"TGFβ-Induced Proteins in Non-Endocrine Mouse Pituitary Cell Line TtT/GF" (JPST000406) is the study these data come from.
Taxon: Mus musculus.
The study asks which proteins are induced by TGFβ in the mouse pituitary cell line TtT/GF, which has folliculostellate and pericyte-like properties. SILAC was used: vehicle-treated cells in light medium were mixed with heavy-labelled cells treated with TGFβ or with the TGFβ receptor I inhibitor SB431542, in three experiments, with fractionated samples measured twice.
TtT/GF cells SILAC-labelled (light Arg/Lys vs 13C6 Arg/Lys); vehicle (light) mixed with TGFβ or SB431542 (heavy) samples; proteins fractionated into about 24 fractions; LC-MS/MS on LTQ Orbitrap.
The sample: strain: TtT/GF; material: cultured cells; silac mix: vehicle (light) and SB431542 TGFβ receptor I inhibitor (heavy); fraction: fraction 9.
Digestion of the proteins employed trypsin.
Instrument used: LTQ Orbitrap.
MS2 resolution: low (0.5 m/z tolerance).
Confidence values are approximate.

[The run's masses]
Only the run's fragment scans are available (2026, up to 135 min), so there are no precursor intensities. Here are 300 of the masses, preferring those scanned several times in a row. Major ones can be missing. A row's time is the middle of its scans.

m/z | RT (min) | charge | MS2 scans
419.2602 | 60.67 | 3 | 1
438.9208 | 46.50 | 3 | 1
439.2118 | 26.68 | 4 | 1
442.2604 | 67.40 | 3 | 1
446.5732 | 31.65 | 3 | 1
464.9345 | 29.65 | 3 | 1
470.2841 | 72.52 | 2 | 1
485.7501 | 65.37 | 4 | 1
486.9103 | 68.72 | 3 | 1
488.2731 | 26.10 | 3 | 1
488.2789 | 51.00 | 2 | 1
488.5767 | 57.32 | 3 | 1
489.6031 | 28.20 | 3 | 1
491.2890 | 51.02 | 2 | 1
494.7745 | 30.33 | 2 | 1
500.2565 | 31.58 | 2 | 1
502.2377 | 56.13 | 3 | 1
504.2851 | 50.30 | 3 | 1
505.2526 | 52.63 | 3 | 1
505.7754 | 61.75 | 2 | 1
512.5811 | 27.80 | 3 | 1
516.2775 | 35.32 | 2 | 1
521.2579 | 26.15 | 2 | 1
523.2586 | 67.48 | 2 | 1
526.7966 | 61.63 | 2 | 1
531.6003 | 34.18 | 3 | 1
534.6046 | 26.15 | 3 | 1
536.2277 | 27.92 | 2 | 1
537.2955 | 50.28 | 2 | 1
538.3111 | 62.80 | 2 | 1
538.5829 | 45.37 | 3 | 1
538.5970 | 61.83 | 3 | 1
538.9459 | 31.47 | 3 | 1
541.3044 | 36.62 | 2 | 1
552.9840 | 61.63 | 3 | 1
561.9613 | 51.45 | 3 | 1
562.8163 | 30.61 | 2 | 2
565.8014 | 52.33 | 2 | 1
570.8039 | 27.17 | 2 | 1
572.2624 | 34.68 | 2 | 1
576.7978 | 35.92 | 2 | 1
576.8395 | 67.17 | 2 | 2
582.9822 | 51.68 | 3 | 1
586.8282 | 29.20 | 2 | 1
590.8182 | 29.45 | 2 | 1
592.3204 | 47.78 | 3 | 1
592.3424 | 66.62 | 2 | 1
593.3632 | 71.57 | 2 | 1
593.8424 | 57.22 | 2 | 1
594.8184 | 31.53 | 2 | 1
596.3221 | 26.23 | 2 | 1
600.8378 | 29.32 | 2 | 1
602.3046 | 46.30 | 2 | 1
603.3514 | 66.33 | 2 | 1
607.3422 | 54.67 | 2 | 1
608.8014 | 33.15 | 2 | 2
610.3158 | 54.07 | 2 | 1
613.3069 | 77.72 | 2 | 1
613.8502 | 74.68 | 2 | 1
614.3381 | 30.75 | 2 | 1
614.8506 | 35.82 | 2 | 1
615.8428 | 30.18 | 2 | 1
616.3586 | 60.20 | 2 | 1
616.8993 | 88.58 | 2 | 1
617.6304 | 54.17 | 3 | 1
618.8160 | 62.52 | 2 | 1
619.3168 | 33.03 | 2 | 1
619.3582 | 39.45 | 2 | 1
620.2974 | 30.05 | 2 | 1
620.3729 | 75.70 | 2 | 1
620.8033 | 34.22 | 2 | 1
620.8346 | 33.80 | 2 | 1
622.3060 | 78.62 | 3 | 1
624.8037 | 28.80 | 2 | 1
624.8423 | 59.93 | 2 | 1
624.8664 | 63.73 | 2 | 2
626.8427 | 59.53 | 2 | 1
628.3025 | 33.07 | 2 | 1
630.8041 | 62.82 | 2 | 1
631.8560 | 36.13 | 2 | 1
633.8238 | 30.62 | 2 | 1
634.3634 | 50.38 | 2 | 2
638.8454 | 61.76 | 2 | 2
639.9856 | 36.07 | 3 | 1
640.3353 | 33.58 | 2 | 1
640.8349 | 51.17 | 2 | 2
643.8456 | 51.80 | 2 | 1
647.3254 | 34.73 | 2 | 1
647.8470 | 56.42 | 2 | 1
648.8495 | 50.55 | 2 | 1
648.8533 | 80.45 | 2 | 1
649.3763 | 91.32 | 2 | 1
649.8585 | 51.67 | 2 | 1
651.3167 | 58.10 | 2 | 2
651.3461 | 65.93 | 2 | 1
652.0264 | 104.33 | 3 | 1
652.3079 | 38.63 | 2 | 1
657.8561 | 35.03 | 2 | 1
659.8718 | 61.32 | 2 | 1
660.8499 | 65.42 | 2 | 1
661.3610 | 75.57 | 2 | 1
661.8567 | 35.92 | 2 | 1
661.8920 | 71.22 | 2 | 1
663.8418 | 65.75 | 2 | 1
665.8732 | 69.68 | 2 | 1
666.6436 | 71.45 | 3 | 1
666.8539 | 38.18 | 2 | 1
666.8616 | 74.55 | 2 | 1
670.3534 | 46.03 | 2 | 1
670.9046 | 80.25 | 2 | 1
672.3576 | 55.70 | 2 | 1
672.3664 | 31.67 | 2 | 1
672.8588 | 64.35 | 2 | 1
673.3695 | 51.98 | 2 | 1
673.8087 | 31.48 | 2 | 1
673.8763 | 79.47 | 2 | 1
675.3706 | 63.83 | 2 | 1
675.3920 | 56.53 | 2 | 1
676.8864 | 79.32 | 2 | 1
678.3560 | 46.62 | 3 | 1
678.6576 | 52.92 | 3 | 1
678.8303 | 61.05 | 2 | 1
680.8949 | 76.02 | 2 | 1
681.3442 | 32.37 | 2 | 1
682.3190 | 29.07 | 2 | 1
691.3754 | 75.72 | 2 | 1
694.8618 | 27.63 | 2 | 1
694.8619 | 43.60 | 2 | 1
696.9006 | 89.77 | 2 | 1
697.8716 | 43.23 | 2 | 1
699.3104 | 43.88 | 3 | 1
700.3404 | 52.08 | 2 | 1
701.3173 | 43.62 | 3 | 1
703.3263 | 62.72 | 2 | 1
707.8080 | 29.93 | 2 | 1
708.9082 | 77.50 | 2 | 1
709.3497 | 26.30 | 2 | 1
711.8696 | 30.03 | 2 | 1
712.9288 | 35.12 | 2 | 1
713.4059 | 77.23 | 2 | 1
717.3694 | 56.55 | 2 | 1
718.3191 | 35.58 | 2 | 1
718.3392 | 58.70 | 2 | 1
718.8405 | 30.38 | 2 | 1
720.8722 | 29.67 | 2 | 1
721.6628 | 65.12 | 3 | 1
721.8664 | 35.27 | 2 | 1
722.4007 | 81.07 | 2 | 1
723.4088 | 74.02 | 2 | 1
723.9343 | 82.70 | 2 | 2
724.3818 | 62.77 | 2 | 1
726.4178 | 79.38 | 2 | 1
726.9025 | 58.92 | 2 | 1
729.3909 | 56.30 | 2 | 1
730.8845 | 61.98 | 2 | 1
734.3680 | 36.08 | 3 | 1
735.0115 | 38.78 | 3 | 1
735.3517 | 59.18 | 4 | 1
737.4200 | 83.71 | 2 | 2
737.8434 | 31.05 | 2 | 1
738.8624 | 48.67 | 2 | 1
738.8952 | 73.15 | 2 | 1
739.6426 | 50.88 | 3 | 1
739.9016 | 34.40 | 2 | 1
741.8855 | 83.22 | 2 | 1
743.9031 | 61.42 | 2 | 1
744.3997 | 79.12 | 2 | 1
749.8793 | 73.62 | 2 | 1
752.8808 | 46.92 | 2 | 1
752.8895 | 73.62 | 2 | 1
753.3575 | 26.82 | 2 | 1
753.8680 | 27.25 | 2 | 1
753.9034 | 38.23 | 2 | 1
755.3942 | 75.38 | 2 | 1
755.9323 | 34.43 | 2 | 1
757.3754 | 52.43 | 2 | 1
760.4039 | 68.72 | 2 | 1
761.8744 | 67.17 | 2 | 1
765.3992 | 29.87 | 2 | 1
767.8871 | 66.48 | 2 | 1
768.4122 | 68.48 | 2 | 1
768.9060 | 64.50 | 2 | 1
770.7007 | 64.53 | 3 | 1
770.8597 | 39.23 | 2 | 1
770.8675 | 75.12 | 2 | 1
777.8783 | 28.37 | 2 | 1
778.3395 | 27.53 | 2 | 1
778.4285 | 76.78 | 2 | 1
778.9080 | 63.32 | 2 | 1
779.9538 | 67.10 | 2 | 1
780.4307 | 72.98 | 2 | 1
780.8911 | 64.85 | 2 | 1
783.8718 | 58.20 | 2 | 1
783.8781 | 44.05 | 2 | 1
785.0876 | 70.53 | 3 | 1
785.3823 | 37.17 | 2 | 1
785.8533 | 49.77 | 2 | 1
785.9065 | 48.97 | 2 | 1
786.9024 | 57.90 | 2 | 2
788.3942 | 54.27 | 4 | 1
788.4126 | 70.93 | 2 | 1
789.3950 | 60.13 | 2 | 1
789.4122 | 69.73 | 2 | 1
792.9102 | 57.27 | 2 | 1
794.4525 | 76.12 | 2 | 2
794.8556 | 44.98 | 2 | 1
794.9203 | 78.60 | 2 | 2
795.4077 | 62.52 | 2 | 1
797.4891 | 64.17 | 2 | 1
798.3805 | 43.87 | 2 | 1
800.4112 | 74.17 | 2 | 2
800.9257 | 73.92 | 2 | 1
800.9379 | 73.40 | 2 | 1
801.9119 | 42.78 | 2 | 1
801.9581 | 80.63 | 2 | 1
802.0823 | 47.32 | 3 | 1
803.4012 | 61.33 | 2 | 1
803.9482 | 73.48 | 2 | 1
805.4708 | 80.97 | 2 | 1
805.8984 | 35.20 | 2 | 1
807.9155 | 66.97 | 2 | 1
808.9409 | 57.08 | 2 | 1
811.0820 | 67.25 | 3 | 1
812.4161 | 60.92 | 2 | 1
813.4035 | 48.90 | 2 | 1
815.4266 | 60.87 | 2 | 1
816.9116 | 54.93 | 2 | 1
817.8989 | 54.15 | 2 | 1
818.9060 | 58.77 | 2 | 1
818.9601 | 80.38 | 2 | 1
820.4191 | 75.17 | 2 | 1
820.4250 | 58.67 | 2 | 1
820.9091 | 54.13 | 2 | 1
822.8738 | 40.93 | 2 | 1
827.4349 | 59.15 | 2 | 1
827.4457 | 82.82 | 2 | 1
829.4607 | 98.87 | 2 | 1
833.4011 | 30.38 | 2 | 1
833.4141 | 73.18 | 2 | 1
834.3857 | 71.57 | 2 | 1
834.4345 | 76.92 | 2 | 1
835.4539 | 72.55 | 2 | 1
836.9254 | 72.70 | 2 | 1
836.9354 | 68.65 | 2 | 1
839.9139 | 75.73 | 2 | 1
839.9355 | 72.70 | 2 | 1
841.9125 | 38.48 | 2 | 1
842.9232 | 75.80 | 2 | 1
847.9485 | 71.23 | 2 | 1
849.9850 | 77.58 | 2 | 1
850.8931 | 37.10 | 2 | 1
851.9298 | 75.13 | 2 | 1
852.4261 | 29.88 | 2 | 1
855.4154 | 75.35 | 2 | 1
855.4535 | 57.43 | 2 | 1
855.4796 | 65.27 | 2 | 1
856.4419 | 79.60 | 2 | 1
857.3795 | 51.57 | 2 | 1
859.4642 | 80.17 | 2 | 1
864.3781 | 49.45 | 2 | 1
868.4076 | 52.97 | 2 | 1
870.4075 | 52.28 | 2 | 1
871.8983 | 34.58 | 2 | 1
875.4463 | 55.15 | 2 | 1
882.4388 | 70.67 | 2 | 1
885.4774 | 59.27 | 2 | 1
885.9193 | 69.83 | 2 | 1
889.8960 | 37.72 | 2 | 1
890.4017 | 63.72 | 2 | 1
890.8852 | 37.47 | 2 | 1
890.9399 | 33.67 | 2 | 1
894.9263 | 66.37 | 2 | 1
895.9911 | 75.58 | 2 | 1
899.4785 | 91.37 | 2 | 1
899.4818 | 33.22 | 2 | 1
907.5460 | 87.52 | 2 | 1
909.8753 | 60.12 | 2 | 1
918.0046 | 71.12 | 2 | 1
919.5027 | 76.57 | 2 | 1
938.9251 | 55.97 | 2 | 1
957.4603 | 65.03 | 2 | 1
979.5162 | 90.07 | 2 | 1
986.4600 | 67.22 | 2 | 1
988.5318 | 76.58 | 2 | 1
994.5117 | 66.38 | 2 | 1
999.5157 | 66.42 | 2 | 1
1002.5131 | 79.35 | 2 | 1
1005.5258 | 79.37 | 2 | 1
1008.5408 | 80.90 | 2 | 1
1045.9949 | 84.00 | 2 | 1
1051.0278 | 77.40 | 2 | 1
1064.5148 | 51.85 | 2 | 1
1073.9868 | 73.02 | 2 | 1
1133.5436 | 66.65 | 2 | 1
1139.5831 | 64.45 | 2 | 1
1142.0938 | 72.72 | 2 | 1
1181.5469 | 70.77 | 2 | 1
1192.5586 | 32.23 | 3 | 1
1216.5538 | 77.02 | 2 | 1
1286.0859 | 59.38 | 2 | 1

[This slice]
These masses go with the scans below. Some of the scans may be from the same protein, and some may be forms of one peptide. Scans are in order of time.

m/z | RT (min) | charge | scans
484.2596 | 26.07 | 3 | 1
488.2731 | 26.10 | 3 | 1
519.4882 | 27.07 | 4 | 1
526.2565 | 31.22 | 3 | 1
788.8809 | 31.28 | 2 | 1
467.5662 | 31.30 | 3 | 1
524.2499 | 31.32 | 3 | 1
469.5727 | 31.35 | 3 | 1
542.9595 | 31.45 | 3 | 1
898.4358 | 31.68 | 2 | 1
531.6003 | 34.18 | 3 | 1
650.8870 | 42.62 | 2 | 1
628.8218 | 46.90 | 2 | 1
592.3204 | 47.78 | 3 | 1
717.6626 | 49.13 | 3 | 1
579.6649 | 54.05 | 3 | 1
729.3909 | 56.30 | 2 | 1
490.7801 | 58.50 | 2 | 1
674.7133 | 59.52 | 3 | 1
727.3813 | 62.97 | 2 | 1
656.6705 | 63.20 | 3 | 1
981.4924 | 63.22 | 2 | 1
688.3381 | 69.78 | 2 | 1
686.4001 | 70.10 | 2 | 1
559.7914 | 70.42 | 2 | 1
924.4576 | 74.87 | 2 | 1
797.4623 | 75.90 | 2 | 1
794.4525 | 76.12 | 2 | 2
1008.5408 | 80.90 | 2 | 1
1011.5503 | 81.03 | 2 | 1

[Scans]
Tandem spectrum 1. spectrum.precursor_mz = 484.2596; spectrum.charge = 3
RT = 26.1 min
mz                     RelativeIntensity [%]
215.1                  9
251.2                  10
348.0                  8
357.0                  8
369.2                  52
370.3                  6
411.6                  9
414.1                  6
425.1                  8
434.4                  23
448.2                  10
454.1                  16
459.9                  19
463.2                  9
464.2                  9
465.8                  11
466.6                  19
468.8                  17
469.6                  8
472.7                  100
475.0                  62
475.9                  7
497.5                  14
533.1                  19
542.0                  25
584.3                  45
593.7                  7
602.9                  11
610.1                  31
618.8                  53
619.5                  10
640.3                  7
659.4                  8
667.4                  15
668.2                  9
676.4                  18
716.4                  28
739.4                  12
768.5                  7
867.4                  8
Assignments:
- b(2), 215.1
- y(6)(2+), 357.0
- y(3), 369.2
- b(8)(2+), 434.4
- b(9)-18(2+), 468.8
- b(10)(2+), 542.0
- y(5), 584.3
- y(11)(2+), 618.8
- b(6), 640.3
- y(12)-18(2+), 667.4
- y(12)(2+), 676.4
- b(7), 739.4
- b(8), 867.4
Rank 1: VDAKPEVQSQPPR
Estimated confidence: 0.99
Runners-up: none
Protein: Ras GTPase-activating protein-binding protein 2 (G3bp2, P97379)

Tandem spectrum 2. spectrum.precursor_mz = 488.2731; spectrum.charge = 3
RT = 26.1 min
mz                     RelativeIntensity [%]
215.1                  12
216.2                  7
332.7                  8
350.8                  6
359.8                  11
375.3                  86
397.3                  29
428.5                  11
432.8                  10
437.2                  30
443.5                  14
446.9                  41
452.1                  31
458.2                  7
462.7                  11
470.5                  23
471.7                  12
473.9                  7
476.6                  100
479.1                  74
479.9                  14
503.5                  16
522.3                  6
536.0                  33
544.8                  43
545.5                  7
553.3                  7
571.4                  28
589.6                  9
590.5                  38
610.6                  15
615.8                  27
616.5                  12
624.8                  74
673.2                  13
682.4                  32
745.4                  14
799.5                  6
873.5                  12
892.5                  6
Against scan 1, this peptide measures about 12.04 Da heavier. Recurring here: that scan's b(2). Shifted by that mass, divided by the ion's charge: scan 1's y(11)(2+) to 624.8, y(12)(2+) to 682.4.
Assignments:
- b(2), 215.1
- y(6)-18(2+), 350.8
- y(6)(2+), 359.8
- y(3), 375.3
- b(8)(2+), 437.2
- y(8)(2+), 473.9
- y(4), 503.5
- y(9)(2+), 522.3
- b(10)-18(2+), 536.0
- b(10)(2+), 544.8
- y(10)(2+), 589.6
- y(5), 590.5
- y(11)(2+), 624.8
- y(12)(2+), 682.4
- b(7), 745.4
- y(7)-18, 799.5
- b(8), 873.5
Rank 1: VDAK[Label:13C(6)]PEVQSQPPR[Label:13C(6)]
Estimated confidence: 0.99
Runners-up: none
Protein: Ras GTPase-activating protein-binding protein 2 (G3bp2, P97379)

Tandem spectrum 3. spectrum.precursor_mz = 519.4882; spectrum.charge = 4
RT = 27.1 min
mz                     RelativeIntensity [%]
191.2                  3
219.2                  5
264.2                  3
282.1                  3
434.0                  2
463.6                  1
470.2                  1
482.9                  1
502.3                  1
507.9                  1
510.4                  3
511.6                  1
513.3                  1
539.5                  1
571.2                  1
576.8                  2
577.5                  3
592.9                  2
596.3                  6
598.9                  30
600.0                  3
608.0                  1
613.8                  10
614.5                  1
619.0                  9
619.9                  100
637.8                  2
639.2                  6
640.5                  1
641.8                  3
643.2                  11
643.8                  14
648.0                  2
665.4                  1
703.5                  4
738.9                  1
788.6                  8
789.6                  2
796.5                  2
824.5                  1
Assignments:
- a(2), 191.2
- b(2), 219.2
- y(2), 282.1
- b(17)(3+) or b(6), 598.9
- y(17)(3+), 619.9
- y(18)(3+), 643.2
- y(12)(2+), 703.5
Rank 1: FAAGHDAEGSQSHVHFDEK[Label:13C(6)]
Estimated confidence: 0.99
Runners-up: none
Protein: Adipose-secreted signaling protein (Adissp, Q9D1K7)

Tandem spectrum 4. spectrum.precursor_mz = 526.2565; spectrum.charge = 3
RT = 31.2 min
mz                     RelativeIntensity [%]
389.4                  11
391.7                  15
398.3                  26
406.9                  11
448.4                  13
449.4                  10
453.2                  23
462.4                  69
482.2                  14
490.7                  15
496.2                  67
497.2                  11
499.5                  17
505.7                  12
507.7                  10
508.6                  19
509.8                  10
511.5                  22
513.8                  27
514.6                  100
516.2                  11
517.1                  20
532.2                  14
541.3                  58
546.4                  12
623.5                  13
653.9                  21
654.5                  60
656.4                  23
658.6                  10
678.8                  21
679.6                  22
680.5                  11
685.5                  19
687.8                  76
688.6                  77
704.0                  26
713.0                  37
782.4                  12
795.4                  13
Assignments:
- y(7)(2+), 391.7
- b(8)(2+), 398.3
- b(9)(2+), 462.4
- b(10)(2+), 490.7
- b(5), 496.2
- b(5)+i, 497.2
- y(10)(2+), 541.3
- y(6), 654.5
- b(13)(2+) or y(12)(2+), 656.4
- b(14)(2+), 713.0
- y(7), 782.4
- b(8), 795.4
Rank 1: AGHMVPSDQGEMALK[Label:13C(6)]
Estimated confidence: 0.99
Runners-up: none
Protein: Retinoid-inducible serine carboxypeptidase (Scpep1, Q920A5)

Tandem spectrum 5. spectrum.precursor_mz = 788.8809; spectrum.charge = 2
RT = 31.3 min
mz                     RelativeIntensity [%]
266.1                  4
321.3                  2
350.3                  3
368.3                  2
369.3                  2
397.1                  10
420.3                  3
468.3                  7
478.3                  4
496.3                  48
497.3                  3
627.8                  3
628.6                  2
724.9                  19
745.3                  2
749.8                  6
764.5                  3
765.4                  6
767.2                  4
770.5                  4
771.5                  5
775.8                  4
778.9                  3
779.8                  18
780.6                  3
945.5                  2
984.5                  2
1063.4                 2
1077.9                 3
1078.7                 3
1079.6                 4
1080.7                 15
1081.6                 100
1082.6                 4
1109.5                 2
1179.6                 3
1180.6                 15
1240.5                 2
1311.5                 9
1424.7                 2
Assignments:
- a(4), 369.3
- b(4), 397.1
- b(5)-18, 478.3
- b(5), 496.3
- b(5)+i, 497.3
- y(13)(2+), 724.9
- y(7)-18, 764.5
- y(7)-17, 765.4
- precursor-18(2+), 779.8
- y(9), 984.5
- y(10)-18, 1063.4
- y(10), 1081.6
- y(10)+i, 1082.6
- b(11), 1109.5
- y(11), 1180.6
- b(12), 1240.5
- b(13) or y(12), 1311.5
- b(14), 1424.7
Rank 1: AGHMVPSDQGEMALK[Label:13C(6)]
Estimated confidence: 0.99
Runners-up: none
Protein: Retinoid-inducible serine carboxypeptidase (Scpep1, Q920A5)

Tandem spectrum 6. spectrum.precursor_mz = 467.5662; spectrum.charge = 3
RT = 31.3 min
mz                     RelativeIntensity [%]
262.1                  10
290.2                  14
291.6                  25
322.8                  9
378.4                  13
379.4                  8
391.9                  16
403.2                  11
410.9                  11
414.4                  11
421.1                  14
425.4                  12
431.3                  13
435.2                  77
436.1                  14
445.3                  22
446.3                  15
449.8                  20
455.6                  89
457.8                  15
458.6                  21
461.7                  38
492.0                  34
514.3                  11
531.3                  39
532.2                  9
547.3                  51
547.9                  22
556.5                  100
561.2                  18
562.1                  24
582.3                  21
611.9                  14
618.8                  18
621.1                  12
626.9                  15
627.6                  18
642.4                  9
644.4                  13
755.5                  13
Assignments:
- a(2), 262.1
- b(2), 290.2
- y(7)(2+), 391.9
- y(8)(2+), 435.2
- y(4), 445.3
- precursor-18(3+), 461.7
- y(9)(2+), 492.0
- y(10)(2+), 556.5
- y(5), 582.3
- y(11)(2+), 621.1
Rank 1: C[Carbamidomethyl]EELSSLHGQLK
Estimated confidence: 0.99
Runners-up: none
Protein: Ribosome-binding protein 1 (Rrbp1, Q99PL5)

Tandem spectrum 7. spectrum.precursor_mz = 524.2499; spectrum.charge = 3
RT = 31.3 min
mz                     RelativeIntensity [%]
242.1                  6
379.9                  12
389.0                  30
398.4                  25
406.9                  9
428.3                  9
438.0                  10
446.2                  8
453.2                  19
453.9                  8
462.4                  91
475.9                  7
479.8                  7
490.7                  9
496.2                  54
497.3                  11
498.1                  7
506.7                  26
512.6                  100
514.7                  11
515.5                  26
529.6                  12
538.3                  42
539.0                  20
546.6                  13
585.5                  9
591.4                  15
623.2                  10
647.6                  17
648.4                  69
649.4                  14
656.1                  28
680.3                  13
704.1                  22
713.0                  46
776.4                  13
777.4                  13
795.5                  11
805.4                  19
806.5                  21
Relative to scan 4, the neutral mass is about 6.02 Da lighter. The peaks in common include that scan's b(5), b(8), b(8)(2+), b(10)(2+) and b(14)(2+). Moved by the same mass, divided by the ion's charge: that scan's y(6) to 648.4, y(7) to 776.4, y(7)(2+) to 389.0, y(10)(2+) to 538.3.
Assignments:
- y(2)-18, 242.1
- y(7)(2+), 389.0
- b(8)(2+), 398.4
- y(8)(2+), 446.2
- y(4) or b(9)(2+), 462.4
- b(10)(2+), 490.7
- b(5), 496.2
- b(5)+i, 497.3
- y(10)(2+), 538.3
- y(5), 591.4
- y(6), 648.4
- y(6)+i, 649.4
- b(7), 680.3
- b(14)-18(2+), 704.1
- b(14)(2+), 713.0
- y(7), 776.4
- b(8), 795.5
Rank 1: AGHMVPSDQGEMALK
Estimated confidence: 0.99
Runners-up: none
Protein: Retinoid-inducible serine carboxypeptidase (Scpep1, Q920A5)

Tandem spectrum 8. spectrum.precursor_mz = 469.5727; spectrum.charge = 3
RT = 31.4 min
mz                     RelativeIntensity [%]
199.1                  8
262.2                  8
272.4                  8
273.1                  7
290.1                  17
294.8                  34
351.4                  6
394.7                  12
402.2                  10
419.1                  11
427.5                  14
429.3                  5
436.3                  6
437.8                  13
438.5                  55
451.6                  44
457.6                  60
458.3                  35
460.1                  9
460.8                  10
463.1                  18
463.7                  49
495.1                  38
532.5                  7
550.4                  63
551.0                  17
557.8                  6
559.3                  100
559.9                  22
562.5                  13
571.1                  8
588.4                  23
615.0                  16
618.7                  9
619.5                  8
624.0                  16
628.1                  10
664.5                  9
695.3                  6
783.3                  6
Compared with scan 6, this peptide measures about 6.02 Da heavier. Recurring here: that scan's b(2). Shifted by that mass, divided by the ion's charge: scan 6's y(4) to 451.6, y(5) to 588.4, y(7)(2+) to 394.7, y(8)(2+) to 438.5, y(9)(2+) to 495.1.
Assignments:
- a(2), 262.2
- b(2), 290.1
- y(5)(2+), 294.8
- y(6)(2+), 351.4
- y(7)(2+), 394.7
- b(3), 419.1
- y(8)-18(2+), 429.3
- y(8)(2+), 438.5
- y(4), 451.6
- precursor-18(3+), 463.7
- y(9)(2+), 495.1
- b(4), 532.5
- y(10)(2+), 559.3
- b(10)-18(2+), 562.5
- y(5), 588.4
- y(11)-18(2+), 615.0
- y(11)(2+), 624.0
- b(11)(2+), 628.1
Rank 1: C[Carbamidomethyl]EELSSLHGQLK[Label:13C(6)]
Estimated confidence: 0.99
Runners-up: none
Protein: Ribosome-binding protein 1 (Rrbp1, Q99PL5)

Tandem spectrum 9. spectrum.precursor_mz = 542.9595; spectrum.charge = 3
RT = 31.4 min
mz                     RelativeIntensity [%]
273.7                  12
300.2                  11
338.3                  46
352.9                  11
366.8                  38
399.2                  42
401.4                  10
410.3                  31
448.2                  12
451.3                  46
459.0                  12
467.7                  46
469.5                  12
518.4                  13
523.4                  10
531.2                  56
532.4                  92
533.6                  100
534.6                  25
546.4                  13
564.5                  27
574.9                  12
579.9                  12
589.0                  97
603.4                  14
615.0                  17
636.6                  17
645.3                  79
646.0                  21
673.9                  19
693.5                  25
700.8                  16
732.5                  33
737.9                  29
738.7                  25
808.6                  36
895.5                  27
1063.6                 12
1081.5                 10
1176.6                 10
Assignments:
- b(4)(2+), 273.7
- b(2), 300.2
- y(3), 338.3
- b(6)(2+), 366.8
- b(3), 399.2
- b(7)-18(2+), 401.4
- b(7)(2+), 410.3
- y(8)(2+), 448.2
- y(4), 451.3
- b(8)-18(2+), 459.0
- b(8)(2+), 467.7
- a(4), 518.4
- b(9)-18(2+), 523.4
- b(9)(2+), 532.4
- b(4), 546.4
- y(5), 564.5
- b(10)-18(2+), 579.9
- b(10)(2+), 589.0
- b(5), 603.4
- y(11)(2+), 615.0
- b(11)-18(2+), 636.6
- b(11)(2+), 645.3
- b(12)(2+), 673.9
- y(6), 693.5
- b(6), 732.5
- b(13)(2+), 737.9
- y(7), 808.6
- y(8), 895.5
- b(9) or y(10)-18, 1063.6
- y(10), 1081.5
- b(10), 1176.6
Rank 1: R[Label:13C(6)]HVFGESDELIGQK[Label:13C(6)]
Estimated confidence: 0.99
Runners-up: none
Protein: Triosephosphate isomerase (Tpi1, P17751)

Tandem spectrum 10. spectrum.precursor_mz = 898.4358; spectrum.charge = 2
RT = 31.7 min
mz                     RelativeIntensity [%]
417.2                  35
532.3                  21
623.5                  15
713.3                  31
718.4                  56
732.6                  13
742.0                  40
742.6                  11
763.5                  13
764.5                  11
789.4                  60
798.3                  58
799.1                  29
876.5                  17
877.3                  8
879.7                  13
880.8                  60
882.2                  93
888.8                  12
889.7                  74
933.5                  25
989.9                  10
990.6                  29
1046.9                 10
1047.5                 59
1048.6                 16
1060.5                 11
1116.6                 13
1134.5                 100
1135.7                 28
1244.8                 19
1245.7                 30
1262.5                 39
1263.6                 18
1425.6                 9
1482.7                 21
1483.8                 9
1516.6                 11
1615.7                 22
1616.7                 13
Assignments:
- y(3), 417.2
- y(4), 532.3
- y(14)(2+), 713.3
- y(6), 718.4
- y(15)(2+), 742.0
- y(7), 789.4
- y(16)(2+), 798.3
- y(8), 876.5
- y(8)+i, 877.3
- precursor-18(2+), 889.7
- y(9), 933.5
- y(10), 990.6
- y(11), 1047.5
- y(11)+i, 1048.6
- b(12)-18, 1060.5
- y(12)-18, 1116.6
- y(12), 1134.5
- y(12)+i, 1135.7
- y(13), 1262.5
- y(13)+i, 1263.6
- y(14), 1425.6
- y(15), 1482.7
- y(15)+i, 1483.8
- b(16), 1516.6
- b(17), 1615.7
- b(17)+i, 1616.7
Rank 1: SLLGYQSGGGSAGEDHVR[Label:13C(6)]
Estimated confidence: 0.99
Runners-up: none
Protein: Cytochrome P450 20A1 (Cyp20a1, Q8BKE6)

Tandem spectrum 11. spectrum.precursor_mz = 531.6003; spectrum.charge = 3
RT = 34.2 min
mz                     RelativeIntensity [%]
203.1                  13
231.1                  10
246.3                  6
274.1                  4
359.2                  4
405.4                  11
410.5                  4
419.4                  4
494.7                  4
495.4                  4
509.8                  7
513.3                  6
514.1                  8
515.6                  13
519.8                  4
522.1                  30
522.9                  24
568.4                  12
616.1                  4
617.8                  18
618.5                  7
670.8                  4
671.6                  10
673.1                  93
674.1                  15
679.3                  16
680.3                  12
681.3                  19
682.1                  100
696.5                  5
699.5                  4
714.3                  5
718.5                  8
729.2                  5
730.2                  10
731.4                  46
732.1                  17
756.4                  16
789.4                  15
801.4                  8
Assignments:
- a(2), 203.1
- b(2), 231.1
- b(3), 359.2
- b(7)(2+), 419.4
- y(10)(2+), 568.4
- y(11)(2+), 617.8
- y(12)-18(2+), 673.1
- y(6)-18, 681.3
- y(12)(2+), 682.1
- y(6), 699.5
- y(13)(2+), 731.4
- y(7), 756.4
Rank 1: MVQVHELGC[Carbamidomethyl]EGISK[Label:13C(6)]
Estimated confidence: 0.99
Runners-up: none
Protein: Protein transport protein Sec23A (Sec23a, Q01405)

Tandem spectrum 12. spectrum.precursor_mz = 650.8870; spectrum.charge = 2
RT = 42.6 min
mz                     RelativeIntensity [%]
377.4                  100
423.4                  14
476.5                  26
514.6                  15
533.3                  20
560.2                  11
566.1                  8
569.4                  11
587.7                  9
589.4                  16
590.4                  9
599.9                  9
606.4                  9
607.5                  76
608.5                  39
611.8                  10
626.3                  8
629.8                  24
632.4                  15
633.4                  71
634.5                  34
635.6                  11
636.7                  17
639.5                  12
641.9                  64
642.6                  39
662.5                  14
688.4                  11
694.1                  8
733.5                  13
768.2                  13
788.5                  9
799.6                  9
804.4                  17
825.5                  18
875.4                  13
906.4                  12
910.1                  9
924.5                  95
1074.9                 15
Assignments:
- y(3), 377.4
- y(4), 476.5
- y(5), 533.3
- b(7), 639.5
- precursor-18(2+), 641.9
- y(6), 662.5
- y(7), 733.5
- y(8), 804.4
- b(9), 825.5
- y(9), 875.4
- b(10), 924.5
- y(11), 1074.9
Rank 1: ILAQAAAEGVPVR[Label:13C(6)]
Estimated confidence: 0.99
Runners-up: none
Protein: Protein YIF1B (Yif1b, Q9CX30)

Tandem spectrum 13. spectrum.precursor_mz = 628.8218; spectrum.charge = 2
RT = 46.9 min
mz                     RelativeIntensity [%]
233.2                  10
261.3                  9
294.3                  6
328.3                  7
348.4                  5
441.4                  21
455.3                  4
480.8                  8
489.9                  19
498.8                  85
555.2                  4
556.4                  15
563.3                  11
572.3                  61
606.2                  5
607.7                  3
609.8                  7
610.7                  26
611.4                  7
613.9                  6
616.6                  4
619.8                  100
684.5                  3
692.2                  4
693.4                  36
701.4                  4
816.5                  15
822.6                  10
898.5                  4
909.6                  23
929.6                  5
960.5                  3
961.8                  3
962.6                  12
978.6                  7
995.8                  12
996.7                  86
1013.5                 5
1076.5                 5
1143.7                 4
Assignments:
- a(2), 233.2
- b(2), 261.3
- y(2), 328.3
- b(3), 348.4
- y(3), 441.4
- y(7)(2+), 455.3
- y(8)-18(2+), 489.9
- y(8)(2+), 498.8
- y(4), 556.4
- y(9)-18(2+), 563.3
- y(9)(2+), 572.3
- precursor-18(2+), 619.8
- y(5), 693.4
- b(6), 701.4
- b(7), 816.5
- y(6), 822.6
- y(7), 909.6
- b(8), 929.6
- y(8)-18, 978.6
- y(8), 996.7
- b(9), 1076.5
- y(9), 1143.7
Rank 1: IFSSEHDIFR[Label:13C(6)]
Estimated confidence: 0.99
Runners-up: none
Protein: Long-chain specific acyl-CoA dehydrogenase, mitochondrial (Acadl, P51174)

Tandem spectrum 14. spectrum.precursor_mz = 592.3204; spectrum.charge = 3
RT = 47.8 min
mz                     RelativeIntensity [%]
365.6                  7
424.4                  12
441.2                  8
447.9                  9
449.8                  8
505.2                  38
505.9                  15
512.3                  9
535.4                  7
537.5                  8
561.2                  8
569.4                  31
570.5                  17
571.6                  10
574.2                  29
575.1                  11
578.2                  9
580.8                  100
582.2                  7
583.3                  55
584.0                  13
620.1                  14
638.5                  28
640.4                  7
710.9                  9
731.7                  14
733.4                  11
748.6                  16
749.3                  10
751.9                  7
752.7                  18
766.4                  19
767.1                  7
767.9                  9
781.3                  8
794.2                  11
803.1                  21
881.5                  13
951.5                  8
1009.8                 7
Assignments:
- y(4), 424.4
- b(8)(2+), 441.2
- y(8)(2+), 447.9
- b(9)(2+), 505.2
- y(9)(2+), 512.3
- y(5), 537.5
- b(10)(2+), 569.4
- y(10)(2+), 578.2
- b(11)(2+), 620.1
- y(6), 638.5
- b(13)-18(2+), 710.9
- y(7)-18, 748.6
- y(14)(2+) or b(15)-18(2+), 803.1
- b(8), 881.5
Rank 1: VAIHEAMEQQTISIAK[Label:13C(6)]
Estimated confidence: 0.99
Runners-up: none
Protein: DNA replication licensing factor MCM5 (Mcm5, P49718)

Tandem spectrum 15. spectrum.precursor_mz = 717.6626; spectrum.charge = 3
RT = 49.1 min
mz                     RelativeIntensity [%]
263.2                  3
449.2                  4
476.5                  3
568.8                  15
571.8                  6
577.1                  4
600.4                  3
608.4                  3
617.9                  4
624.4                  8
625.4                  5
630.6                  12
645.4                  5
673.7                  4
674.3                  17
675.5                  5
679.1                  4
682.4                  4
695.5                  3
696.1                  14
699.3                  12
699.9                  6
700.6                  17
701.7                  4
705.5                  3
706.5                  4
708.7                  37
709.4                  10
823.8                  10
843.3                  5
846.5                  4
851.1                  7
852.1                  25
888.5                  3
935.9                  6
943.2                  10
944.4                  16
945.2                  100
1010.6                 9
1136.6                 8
Assignments:
- b(2), 263.2
- b(3), 449.2
- y(17)-18(3+), 624.4
- y(17)(3+), 630.6
- y(15)(2+), 823.8
- y(8), 846.5
- y(16)(2+), 852.1
- y(17)(2+), 945.2
- y(18)(2+), 1010.6
Rank 1: MMWGSDPYHAEPQQAATPK[Label:13C(6)]
Estimated confidence: 0.85
Runners-up: something unlisted - 0.15
Protein: Protein PRRC2C (Prrc2c, Q3TLH4)

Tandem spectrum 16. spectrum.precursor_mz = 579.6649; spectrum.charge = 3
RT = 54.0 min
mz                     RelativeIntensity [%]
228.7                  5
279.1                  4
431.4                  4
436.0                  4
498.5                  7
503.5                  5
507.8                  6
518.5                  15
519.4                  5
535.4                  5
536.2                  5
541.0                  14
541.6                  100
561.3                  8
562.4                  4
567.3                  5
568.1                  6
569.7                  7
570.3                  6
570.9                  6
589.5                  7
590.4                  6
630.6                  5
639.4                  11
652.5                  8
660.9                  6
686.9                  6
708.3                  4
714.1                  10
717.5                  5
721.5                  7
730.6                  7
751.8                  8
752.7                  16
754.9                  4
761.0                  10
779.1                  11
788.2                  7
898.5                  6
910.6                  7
Assignments:
- y(3)(2+), 228.7
- y(8)(2+), 498.5
- y(13)(3+), 541.6
- y(10)(2+), 660.9
- y(11)(2+), 717.5
- y(12)-18(2+), 751.8
- y(12)(2+), 761.0
- b(13)(2+), 779.1
- y(7), 898.5
- b(8), 910.6
Rank 1: DTSLYR[Label:13C(6)]PALEELR[Label:13C(6)]R[Label:13C(6)]
Estimated confidence: 0.99
Runners-up: none
Protein: 26S proteasome non-ATPase regulatory subunit 2 (Psmd2, Q8VDM4)

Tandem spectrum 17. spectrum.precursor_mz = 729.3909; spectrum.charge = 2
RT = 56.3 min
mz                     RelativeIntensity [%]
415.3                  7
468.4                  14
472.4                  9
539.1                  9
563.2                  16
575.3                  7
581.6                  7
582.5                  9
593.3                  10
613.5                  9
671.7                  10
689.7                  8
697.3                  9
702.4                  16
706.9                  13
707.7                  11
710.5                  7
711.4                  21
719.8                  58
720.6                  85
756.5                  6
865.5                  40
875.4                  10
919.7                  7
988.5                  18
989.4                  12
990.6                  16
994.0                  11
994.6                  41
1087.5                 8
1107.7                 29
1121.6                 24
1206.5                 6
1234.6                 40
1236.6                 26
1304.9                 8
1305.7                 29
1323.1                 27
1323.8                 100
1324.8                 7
Assignments:
- y(4), 468.4
- b(5)-18, 575.3
- b(5), 593.3
- y(6), 702.4
- precursor-18(2+), 720.6
- b(6), 756.5
- y(7), 865.5
- b(7), 919.7
- b(8), 990.6
- y(8), 994.6
- y(9), 1107.7
- b(9), 1121.6
- b(10), 1234.6
- y(10), 1236.6
- b(11), 1305.7
- y(11), 1323.8
- y(11)+i, 1324.8
Rank 1: K[Label:13C(6)]SEIEYYAMLAK[Label:13C(6)]
Estimated confidence: 0.99
Runners-up: none
Protein: Large ribosomal subunit protein eL30 (Rpl30, P62889)

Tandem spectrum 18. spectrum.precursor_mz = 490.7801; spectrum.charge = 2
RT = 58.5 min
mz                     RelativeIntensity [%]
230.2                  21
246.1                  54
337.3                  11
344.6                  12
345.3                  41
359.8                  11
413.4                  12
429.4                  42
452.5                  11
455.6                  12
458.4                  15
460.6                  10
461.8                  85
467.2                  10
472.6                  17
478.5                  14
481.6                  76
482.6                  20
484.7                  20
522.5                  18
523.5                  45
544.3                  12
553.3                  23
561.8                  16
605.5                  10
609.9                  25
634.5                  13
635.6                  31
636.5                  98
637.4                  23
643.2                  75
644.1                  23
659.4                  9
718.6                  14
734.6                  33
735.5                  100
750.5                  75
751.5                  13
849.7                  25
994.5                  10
Assignments:
- b(2), 246.1
- y(3), 337.3
- b(3), 345.3
- y(4), 452.5
- b(4), 458.4
- precursor-18(2+), 481.6
- y(5), 523.5
- y(6), 636.5
- y(6)+i, 637.4
- y(7)-17, 718.6
- y(7), 735.5
- y(8), 849.7
Rank 1: MNVLADALK[Label:13C(6)]
Estimated confidence: 0.99
Runners-up: none
Protein: Small ribosomal subunit protein uS8 (Rps15a, P62245)

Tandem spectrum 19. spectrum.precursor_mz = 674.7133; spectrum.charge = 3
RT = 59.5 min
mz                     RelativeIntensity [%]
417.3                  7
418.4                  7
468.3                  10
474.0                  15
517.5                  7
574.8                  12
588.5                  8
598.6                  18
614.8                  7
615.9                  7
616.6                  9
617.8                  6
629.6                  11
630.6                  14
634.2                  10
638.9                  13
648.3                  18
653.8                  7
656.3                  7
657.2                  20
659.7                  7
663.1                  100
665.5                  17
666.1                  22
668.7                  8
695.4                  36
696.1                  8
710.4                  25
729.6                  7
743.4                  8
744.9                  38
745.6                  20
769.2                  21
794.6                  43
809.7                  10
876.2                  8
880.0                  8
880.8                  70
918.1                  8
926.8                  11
Assignments:
- b(4)-18, 417.3
- y(4), 468.3
- y(8)(2+), 474.0
- y(10)(2+), 574.8
- y(11)(2+), 638.9
- b(12)(2+), 657.2
- y(12)(2+), 695.4
- y(6), 710.4
- y(13)(2+), 744.9
- y(14)(2+), 794.6
- y(7), 809.7
- b(16)-18(2+), 876.2
- y(16)(2+), 880.8
Rank 1: QK[Label:13C(6)]GDVVLQSDHVIETLTK[Label:13C(6)]
Estimated confidence: 0.99
Runners-up: none
Protein: Unconventional myosin-Ic (Myo1c, Q9WTI7)

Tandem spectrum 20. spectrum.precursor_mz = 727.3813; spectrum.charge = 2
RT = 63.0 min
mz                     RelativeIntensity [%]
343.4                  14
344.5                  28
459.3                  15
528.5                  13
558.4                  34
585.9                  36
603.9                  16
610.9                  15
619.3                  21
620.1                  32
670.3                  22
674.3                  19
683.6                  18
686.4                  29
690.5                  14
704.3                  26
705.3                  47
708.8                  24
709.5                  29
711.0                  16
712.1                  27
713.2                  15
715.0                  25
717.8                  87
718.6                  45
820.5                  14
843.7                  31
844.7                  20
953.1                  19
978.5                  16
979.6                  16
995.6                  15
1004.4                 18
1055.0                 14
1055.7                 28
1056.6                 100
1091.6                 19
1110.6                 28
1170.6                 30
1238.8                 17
Assignments:
- y(3), 459.3
- y(4), 558.4
- y(9)(2+), 585.9
- y(5), 686.4
- b(9)-17, 978.5
- b(9), 995.6
- y(8), 1056.6
- b(10), 1110.6
- y(9), 1170.6
Rank 1: AVLNPLC[Carbamidomethyl]QVDYR[Label:13C(6)]
Estimated confidence: 0.99
Runners-up: none
Protein: Protein transport protein Sec23A (Sec23a, Q01405)

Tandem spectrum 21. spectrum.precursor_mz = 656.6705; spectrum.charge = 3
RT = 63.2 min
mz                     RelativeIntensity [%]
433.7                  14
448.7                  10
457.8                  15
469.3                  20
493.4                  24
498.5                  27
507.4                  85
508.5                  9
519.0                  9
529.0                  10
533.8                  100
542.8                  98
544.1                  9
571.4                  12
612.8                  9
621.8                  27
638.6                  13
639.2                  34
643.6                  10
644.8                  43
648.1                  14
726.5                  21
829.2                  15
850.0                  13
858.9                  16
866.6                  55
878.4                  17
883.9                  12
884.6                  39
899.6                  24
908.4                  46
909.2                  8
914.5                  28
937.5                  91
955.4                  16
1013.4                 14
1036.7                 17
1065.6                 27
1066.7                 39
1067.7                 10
Assignments:
- b(8)(2+), 457.8
- y(4), 498.5
- b(9)(2+), 507.4
- b(10)-18(2+), 533.8
- b(10)(2+), 542.8
- b(11)(2+), 571.4
- b(12)(2+), 621.8
- y(6), 726.5
- b(16)-18(2+), 850.0
- b(16)(2+), 858.9
- y(8), 884.6
- b(17)-18(2+), 899.6
- b(17)(2+), 908.4
- b(8), 914.5
- y(9), 955.4
- b(9), 1013.4
Rank 1: GHVFEESQVAGTPMFVVK[Label:13C(6)]
Estimated confidence: 0.90
Runners-up: none
Protein: Elongation factor 2 (Eef2, P58252)

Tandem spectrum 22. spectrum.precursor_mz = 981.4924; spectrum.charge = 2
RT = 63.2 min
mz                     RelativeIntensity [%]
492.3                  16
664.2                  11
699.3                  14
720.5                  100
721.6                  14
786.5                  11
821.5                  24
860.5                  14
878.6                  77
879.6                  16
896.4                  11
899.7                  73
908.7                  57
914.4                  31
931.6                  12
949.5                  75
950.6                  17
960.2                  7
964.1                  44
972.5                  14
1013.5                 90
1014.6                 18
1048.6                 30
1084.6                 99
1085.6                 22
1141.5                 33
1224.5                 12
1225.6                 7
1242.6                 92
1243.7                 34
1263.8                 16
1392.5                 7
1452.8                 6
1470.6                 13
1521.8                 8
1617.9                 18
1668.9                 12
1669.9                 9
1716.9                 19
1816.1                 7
Compared with scan 21, this peptide measures about 6.02 Da lighter. Recurring here: that scan's b(8), b(9) and b(17)(2+). Moved by the same mass: that scan's y(4) to 492.3, y(6) to 720.5, y(8) to 878.6, y(9) to 949.5.
Assignments:
- y(4), 492.3
- b(6), 699.3
- y(6), 720.5
- y(6)+i, 721.6
- b(7), 786.5
- y(7), 821.5
- y(8)-18, 860.5
- y(8), 878.6
- y(8)+i, 879.6
- b(8)-18, 896.4
- b(17)(2+), 908.7
- b(8), 914.4
- y(9)-18, 931.6
- y(9), 949.5
- y(9)+i, 950.6
- precursor-18(2+), 972.5
- b(9), 1013.5
- b(9)+i, 1014.6
- y(10), 1048.6
- b(10), 1084.6
- b(10)+i, 1085.6
- b(11), 1141.5
- b(12)-18, 1224.5
- b(12), 1242.6
- b(12)+i, 1243.7
- y(12), 1263.8
- b(14)-18, 1452.8
- b(14), 1470.6
- y(14), 1521.8
- b(15), 1617.9
- y(15), 1668.9
- y(15)+i, 1669.9
- b(16), 1716.9
- b(17), 1816.1
Rank 1: GHVFEESQVAGTPMFVVK
Estimated confidence: 0.99
Runners-up: none
Protein: Elongation factor 2 (Eef2, P58252)

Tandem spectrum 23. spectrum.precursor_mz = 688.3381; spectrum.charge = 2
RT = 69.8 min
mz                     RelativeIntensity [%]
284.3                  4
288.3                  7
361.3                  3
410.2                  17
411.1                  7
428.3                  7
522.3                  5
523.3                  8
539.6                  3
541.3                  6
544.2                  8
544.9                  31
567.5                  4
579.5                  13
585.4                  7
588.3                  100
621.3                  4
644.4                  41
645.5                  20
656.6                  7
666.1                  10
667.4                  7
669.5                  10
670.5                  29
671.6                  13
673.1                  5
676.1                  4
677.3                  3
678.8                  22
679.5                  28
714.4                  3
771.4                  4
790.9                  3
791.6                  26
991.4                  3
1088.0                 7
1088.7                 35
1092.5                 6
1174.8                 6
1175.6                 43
Assignments:
- y(2), 284.3
- b(3), 288.3
- y(10)(2+), 544.9
- b(6)-18, 567.5
- y(11)-18(2+), 579.5
- b(6), 585.4
- y(11)(2+), 588.3
- y(6), 644.4
- y(6)+i, 645.5
- precursor-18(2+), 679.5
- b(7)-18, 714.4
- b(8)-18, 771.4
- y(7), 791.6
- y(9), 991.4
- y(10), 1088.7
- b(11), 1092.5
- y(11), 1175.6
Rank 1: SISPSIFGGMDMK[Label:13C(6)]
Estimated confidence: 0.99
Runners-up: none
Protein: DNA replication licensing factor MCM5 (Mcm5, P49718)

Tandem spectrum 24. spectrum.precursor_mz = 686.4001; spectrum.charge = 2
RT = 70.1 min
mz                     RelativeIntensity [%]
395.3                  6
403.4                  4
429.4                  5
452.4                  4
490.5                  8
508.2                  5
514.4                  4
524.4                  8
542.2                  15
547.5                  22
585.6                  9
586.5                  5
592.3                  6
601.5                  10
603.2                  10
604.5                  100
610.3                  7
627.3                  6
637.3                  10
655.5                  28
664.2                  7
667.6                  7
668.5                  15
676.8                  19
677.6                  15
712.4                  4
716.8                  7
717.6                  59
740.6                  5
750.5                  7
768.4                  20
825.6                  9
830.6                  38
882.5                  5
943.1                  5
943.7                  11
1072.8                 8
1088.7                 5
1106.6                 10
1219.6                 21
Assignments:
- y(3), 403.4
- b(4), 429.4
- y(4), 490.5
- a(5), 514.4
- b(5)-18, 524.4
- b(5), 542.2
- y(5), 547.5
- y(11)(2+) or b(12)-18(2+), 601.5
- y(6), 604.5
- b(6)-18, 637.3
- b(6), 655.5
- y(7), 717.6
- a(7), 740.6
- b(7)-18, 750.5
- b(8), 825.6
- y(8), 830.6
- b(9), 882.5
- y(9), 943.7
- y(10), 1072.8
- b(11)-18, 1088.7
- b(11), 1106.6
Rank 1: GLEELLIGGSHLK[Label:13C(6)]
Estimated confidence: 0.99
Runners-up: none
Protein: Collagen alpha-1(VI) chain (Col6a1, Q04857)

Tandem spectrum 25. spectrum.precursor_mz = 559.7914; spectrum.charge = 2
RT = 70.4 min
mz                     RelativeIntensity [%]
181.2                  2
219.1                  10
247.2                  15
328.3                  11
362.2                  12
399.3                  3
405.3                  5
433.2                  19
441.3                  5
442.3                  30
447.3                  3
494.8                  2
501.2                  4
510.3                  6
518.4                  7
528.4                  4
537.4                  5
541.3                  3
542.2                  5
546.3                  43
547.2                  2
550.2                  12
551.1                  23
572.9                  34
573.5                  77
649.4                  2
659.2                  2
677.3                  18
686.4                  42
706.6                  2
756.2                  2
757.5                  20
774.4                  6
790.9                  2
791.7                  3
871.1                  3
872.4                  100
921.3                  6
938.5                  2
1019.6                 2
Assignments:
- y(1), 181.2
- a(2), 219.1
- b(2), 247.2
- y(2), 328.3
- b(3), 362.2
- a(4), 405.3
- b(4), 433.2
- y(3), 442.3
- y(8)-18(2+), 501.2
- y(8)(2+), 510.3
- a(5), 518.4
- b(5)-18, 528.4
- b(5), 546.3
- b(5)+i, 547.2
- precursor-18(2+), 551.1
- y(4), 573.5
- a(6), 649.4
- b(6), 677.3
- y(5), 686.4
- y(6), 757.5
- b(7)-17, 774.4
- y(7), 872.4
- b(8), 938.5
- y(8), 1019.6
Rank 1: VFDAIMNFR[Label:13C(6)]
Estimated confidence: 0.99
Runners-up: none
Protein: Elongation factor 2 (Eef2, P58252)

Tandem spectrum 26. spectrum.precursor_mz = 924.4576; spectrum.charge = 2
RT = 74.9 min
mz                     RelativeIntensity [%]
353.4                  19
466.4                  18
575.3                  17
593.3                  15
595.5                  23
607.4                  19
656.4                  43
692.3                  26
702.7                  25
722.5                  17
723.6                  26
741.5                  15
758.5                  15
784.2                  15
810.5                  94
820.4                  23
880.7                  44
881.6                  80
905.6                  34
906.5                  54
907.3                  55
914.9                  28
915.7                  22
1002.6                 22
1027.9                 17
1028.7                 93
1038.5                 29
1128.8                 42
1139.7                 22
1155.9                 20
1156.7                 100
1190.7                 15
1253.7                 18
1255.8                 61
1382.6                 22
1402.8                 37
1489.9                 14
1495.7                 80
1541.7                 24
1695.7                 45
Assignments:
- y(3), 353.4
- y(4), 466.4
- b(6)-18, 575.3
- b(6), 593.3
- y(5), 595.5
- b(7), 692.3
- y(6), 723.6
- y(7), 810.5
- b(8), 820.4
- y(8), 881.6
- y(9), 1028.7
- b(10), 1038.5
- y(10)-17, 1139.7
- y(10), 1156.7
- b(12), 1253.7
- y(11), 1255.8
- b(13), 1382.6
- y(12), 1402.8
- b(14), 1495.7
- b(16), 1695.7
Rank 1: STGEAFVQFASQEIAEK[Label:13C(6)]
Estimated confidence: 0.99
Runners-up: none
Protein: Heterogeneous nuclear ribonucleoprotein H (Hnrnph1, O35737) (or a close relative)

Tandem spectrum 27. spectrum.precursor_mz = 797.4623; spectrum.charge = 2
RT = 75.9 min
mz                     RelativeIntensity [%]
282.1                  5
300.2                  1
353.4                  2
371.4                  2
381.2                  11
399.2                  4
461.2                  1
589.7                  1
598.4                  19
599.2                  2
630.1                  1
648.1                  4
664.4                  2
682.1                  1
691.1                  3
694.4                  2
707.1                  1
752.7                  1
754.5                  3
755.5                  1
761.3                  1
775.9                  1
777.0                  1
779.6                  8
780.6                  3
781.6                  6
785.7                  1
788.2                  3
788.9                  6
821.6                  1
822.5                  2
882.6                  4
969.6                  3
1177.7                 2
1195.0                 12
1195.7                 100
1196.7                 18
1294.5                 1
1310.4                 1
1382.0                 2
Assignments:
- b(3)-18, 282.1
- b(3), 300.2
- b(4)-18, 381.2
- b(4), 399.2
- y(11)(2+), 598.4
- y(12)(2+), 648.1
- y(7), 781.6
- y(9), 969.6
- y(11)-18, 1177.7
- y(11), 1195.7
- y(11)+i, 1196.7
Rank 1: VLSVPESTPFTAVLK[Label:13C(6)]
Estimated confidence: 0.90
Runners-up: none
Protein: Ubiquitin-fold modifier 1 (Ufm1, P61961)

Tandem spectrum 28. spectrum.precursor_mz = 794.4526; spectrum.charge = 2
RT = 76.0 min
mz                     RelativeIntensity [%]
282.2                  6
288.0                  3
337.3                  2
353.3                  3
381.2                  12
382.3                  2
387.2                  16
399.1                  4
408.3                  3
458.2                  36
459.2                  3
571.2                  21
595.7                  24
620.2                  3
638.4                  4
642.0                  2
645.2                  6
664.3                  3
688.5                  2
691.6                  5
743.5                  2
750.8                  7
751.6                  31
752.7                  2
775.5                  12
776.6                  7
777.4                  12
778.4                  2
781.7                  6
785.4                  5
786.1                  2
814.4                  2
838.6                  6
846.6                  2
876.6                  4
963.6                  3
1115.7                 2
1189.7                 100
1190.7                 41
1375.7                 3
Against scan 27, this peptide measures about 6.02 Da lighter. Shifted by that mass, divided by the ion's charge: scan 27's y(7) to 775.5, y(9) to 963.6, y(11) to 1189.7, y(11)(2+) to 595.7.
Assignments:
- b(3)-18, 282.2
- b(4)-18, 381.2
- y(11)(2+), 595.7
- y(13)(2+), 688.5
- y(7), 775.5
- y(7)+i, 776.6
- y(8), 876.6
- y(9), 963.6
- y(11), 1189.7
- y(11)+i, 1190.7
- y(13), 1375.7
Rank 1: VLSVPESTPFTAVLK
Estimated confidence: 0.90
Runners-up: none
Protein: Ubiquitin-fold modifier 1 (Ufm1, P61961)

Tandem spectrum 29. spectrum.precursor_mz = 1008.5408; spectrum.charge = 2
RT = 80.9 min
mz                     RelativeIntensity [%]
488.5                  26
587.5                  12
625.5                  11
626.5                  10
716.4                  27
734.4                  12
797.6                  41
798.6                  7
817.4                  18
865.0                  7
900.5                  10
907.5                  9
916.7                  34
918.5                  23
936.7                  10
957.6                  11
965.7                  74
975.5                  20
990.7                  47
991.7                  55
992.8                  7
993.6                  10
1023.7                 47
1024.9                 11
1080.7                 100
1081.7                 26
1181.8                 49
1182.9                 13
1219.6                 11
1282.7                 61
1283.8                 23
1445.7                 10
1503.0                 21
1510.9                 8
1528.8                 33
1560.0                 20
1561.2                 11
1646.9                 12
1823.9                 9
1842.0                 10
Assignments:
- y(4), 488.5
- y(5), 587.5
- b(9)-18, 716.4
- b(9), 734.4
- y(7), 797.6
- y(7)+i, 798.6
- b(10)-18, 817.4
- b(19)(2+), 865.0
- y(19)-18(2+), 907.5
- y(19)(2+), 916.7
- b(11)-18, 918.5
- b(11), 936.7
- b(12)-18, 975.5
- b(12), 993.6
- y(9), 1023.7
- y(9)+i, 1024.9
- y(10), 1080.7
- y(10)+i, 1081.7
- y(11), 1181.8
- y(11)+i, 1182.9
- b(14), 1219.6
- y(12), 1282.7
- y(12)+i, 1283.8
- y(13), 1445.7
- y(14), 1503.0
- b(17)-18, 1510.9
- b(17), 1528.8
- y(15), 1560.0
- y(15)+i, 1561.2
- y(16), 1646.9
- b(20), 1842.0
Rank 1: ALGGASGGYTTGPEPLVSLLR
Estimated confidence: 0.99
Runners-up: none
Protein: 2-amino-3-ketobutyrate coenzyme A ligase, mitochondrial (Gcat, O88986)

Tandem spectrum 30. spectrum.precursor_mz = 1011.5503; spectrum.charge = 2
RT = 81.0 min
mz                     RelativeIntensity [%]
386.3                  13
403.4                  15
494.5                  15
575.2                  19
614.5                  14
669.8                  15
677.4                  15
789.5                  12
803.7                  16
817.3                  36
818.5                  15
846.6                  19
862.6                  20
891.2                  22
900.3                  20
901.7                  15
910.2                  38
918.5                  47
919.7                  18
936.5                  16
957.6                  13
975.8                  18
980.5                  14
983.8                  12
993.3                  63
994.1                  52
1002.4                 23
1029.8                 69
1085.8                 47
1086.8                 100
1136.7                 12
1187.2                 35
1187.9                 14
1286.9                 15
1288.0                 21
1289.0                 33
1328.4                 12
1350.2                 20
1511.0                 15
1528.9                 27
Against scan 29, the neutral mass is about 6.02 Da heavier. The peaks in common include that scan's b(11) and b(17). Moved by the same mass: scan 29's y(4) to 494.5, y(7) to 803.7, y(9) to 1029.8, y(10) to 1086.8, y(11) to 1187.9.
Assignments:
- y(4), 494.5
- y(7), 803.7
- y(17)(2+), 862.6
- y(18)(2+), 891.2
- b(11)-18, 918.5
- b(11), 936.5
- y(9), 1029.8
- y(10), 1086.8
- y(11), 1187.9
- y(12), 1289.0
- b(17)-18, 1511.0
- b(17), 1528.9
Rank 1: ALGGASGGYTTGPEPLVSLLR[Label:13C(6)]
Estimated confidence: 0.99
Runners-up: none
Protein: 2-amino-3-ketobutyrate coenzyme A ligase, mitochondrial (Gcat, O88986)

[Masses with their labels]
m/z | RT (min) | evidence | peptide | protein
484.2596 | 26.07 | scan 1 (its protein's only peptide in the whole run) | VDAKPEVQSQPPR | G3bp2 (rests on one peptide)
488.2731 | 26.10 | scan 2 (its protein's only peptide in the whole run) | VDAK[Label:13C(6)]PEVQSQPPR[Label:13C(6)] | G3bp2 (rests on one peptide)
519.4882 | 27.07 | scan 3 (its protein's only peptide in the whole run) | FAAGHDAEGSQSHVHFDEK[Label:13C(6)] | Adissp (rests on one peptide)
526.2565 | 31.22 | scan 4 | AGHMVPSDQGEMALK[Label:13C(6)] | Scpep1
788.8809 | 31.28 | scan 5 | AGHMVPSDQGEMALK[Label:13C(6)] | Scpep1
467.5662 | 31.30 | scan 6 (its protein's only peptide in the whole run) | C[Carbamidomethyl]EELSSLHGQLK | Rrbp1 (rests on one peptide)
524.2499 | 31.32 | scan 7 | AGHMVPSDQGEMALK | Scpep1
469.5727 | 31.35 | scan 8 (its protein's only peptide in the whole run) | C[Carbamidomethyl]EELSSLHGQLK[Label:13C(6)] | Rrbp1 (rests on one peptide)
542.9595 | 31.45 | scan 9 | R[Label:13C(6)]HVFGESDELIGQK[Label:13C(6)] | Tpi1
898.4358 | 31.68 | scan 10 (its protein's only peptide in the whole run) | SLLGYQSGGGSAGEDHVR[Label:13C(6)] | Cyp20a1 (rests on one peptide)
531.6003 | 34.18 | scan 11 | MVQVHELGC[Carbamidomethyl]EGISK[Label:13C(6)] | Sec23a
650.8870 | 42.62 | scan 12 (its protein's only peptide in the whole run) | ILAQAAAEGVPVR[Label:13C(6)] | Yif1b (rests on one peptide)
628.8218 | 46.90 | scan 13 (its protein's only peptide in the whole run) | IFSSEHDIFR[Label:13C(6)] | Acadl (rests on one peptide)
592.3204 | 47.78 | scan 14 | VAIHEAMEQQTISIAK[Label:13C(6)] | Mcm5
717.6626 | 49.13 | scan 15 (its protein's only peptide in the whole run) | MMWGSDPYHAEPQQAATPK[Label:13C(6)] | Prrc2c (rests on one peptide)
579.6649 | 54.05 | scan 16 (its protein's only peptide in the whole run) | DTSLYR[Label:13C(6)]PALEELR[Label:13C(6)]R[Label:13C(6)] | Psmd2 (rests on one peptide)
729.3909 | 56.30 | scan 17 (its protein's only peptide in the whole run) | K[Label:13C(6)]SEIEYYAMLAK[Label:13C(6)] | Rpl30 (rests on one peptide)
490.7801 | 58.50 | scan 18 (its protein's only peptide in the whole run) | MNVLADALK[Label:13C(6)] | Rps15a (rests on one peptide)
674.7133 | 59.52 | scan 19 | QK[Label:13C(6)]GDVVLQSDHVIETLTK[Label:13C(6)] | Myo1c
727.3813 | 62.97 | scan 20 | AVLNPLC[Carbamidomethyl]QVDYR[Label:13C(6)] | Sec23a
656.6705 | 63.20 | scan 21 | GHVFEESQVAGTPMFVVK[Label:13C(6)] | Eef2
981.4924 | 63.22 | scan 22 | GHVFEESQVAGTPMFVVK | Eef2
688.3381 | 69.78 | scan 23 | SISPSIFGGMDMK[Label:13C(6)] | Mcm5
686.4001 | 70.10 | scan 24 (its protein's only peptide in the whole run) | GLEELLIGGSHLK[Label:13C(6)] | Col6a1 (rests on one peptide)
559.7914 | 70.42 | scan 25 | VFDAIMNFR[Label:13C(6)] | Eef2
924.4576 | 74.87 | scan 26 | STGEAFVQFASQEIAEK[Label:13C(6)] | Hnrnph1 (or a close relative)
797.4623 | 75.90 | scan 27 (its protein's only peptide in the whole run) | VLSVPESTPFTAVLK[Label:13C(6)] | Ufm1 (rests on one peptide)
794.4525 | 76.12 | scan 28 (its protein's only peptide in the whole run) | VLSVPESTPFTAVLK | Ufm1 (rests on one peptide)
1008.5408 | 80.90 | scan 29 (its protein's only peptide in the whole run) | ALGGASGGYTTGPEPLVSLLR | Gcat (rests on one peptide)
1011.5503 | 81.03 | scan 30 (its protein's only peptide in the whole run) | ALGGASGGYTTGPEPLVSLLR[Label:13C(6)] | Gcat (rests on one peptide)

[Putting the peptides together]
- Scans 11 and 20: 2 peptides of Protein transport protein Sec23A (Sec23a, Q01405). These scans cover residues 68-79 and 172-185 of its 765 residues.
- Scans 14 and 23: 2 peptides of DNA replication licensing factor MCM5 (Mcm5, P49718). These scans cover residues 338-350 and 456-471 of its 734 residues.
- Scans 21, 22 and 25: 2 peptides of Elongation factor 2 (Eef2, P58252). These scans cover residues 300-308 and 768-785 of its 858 residues.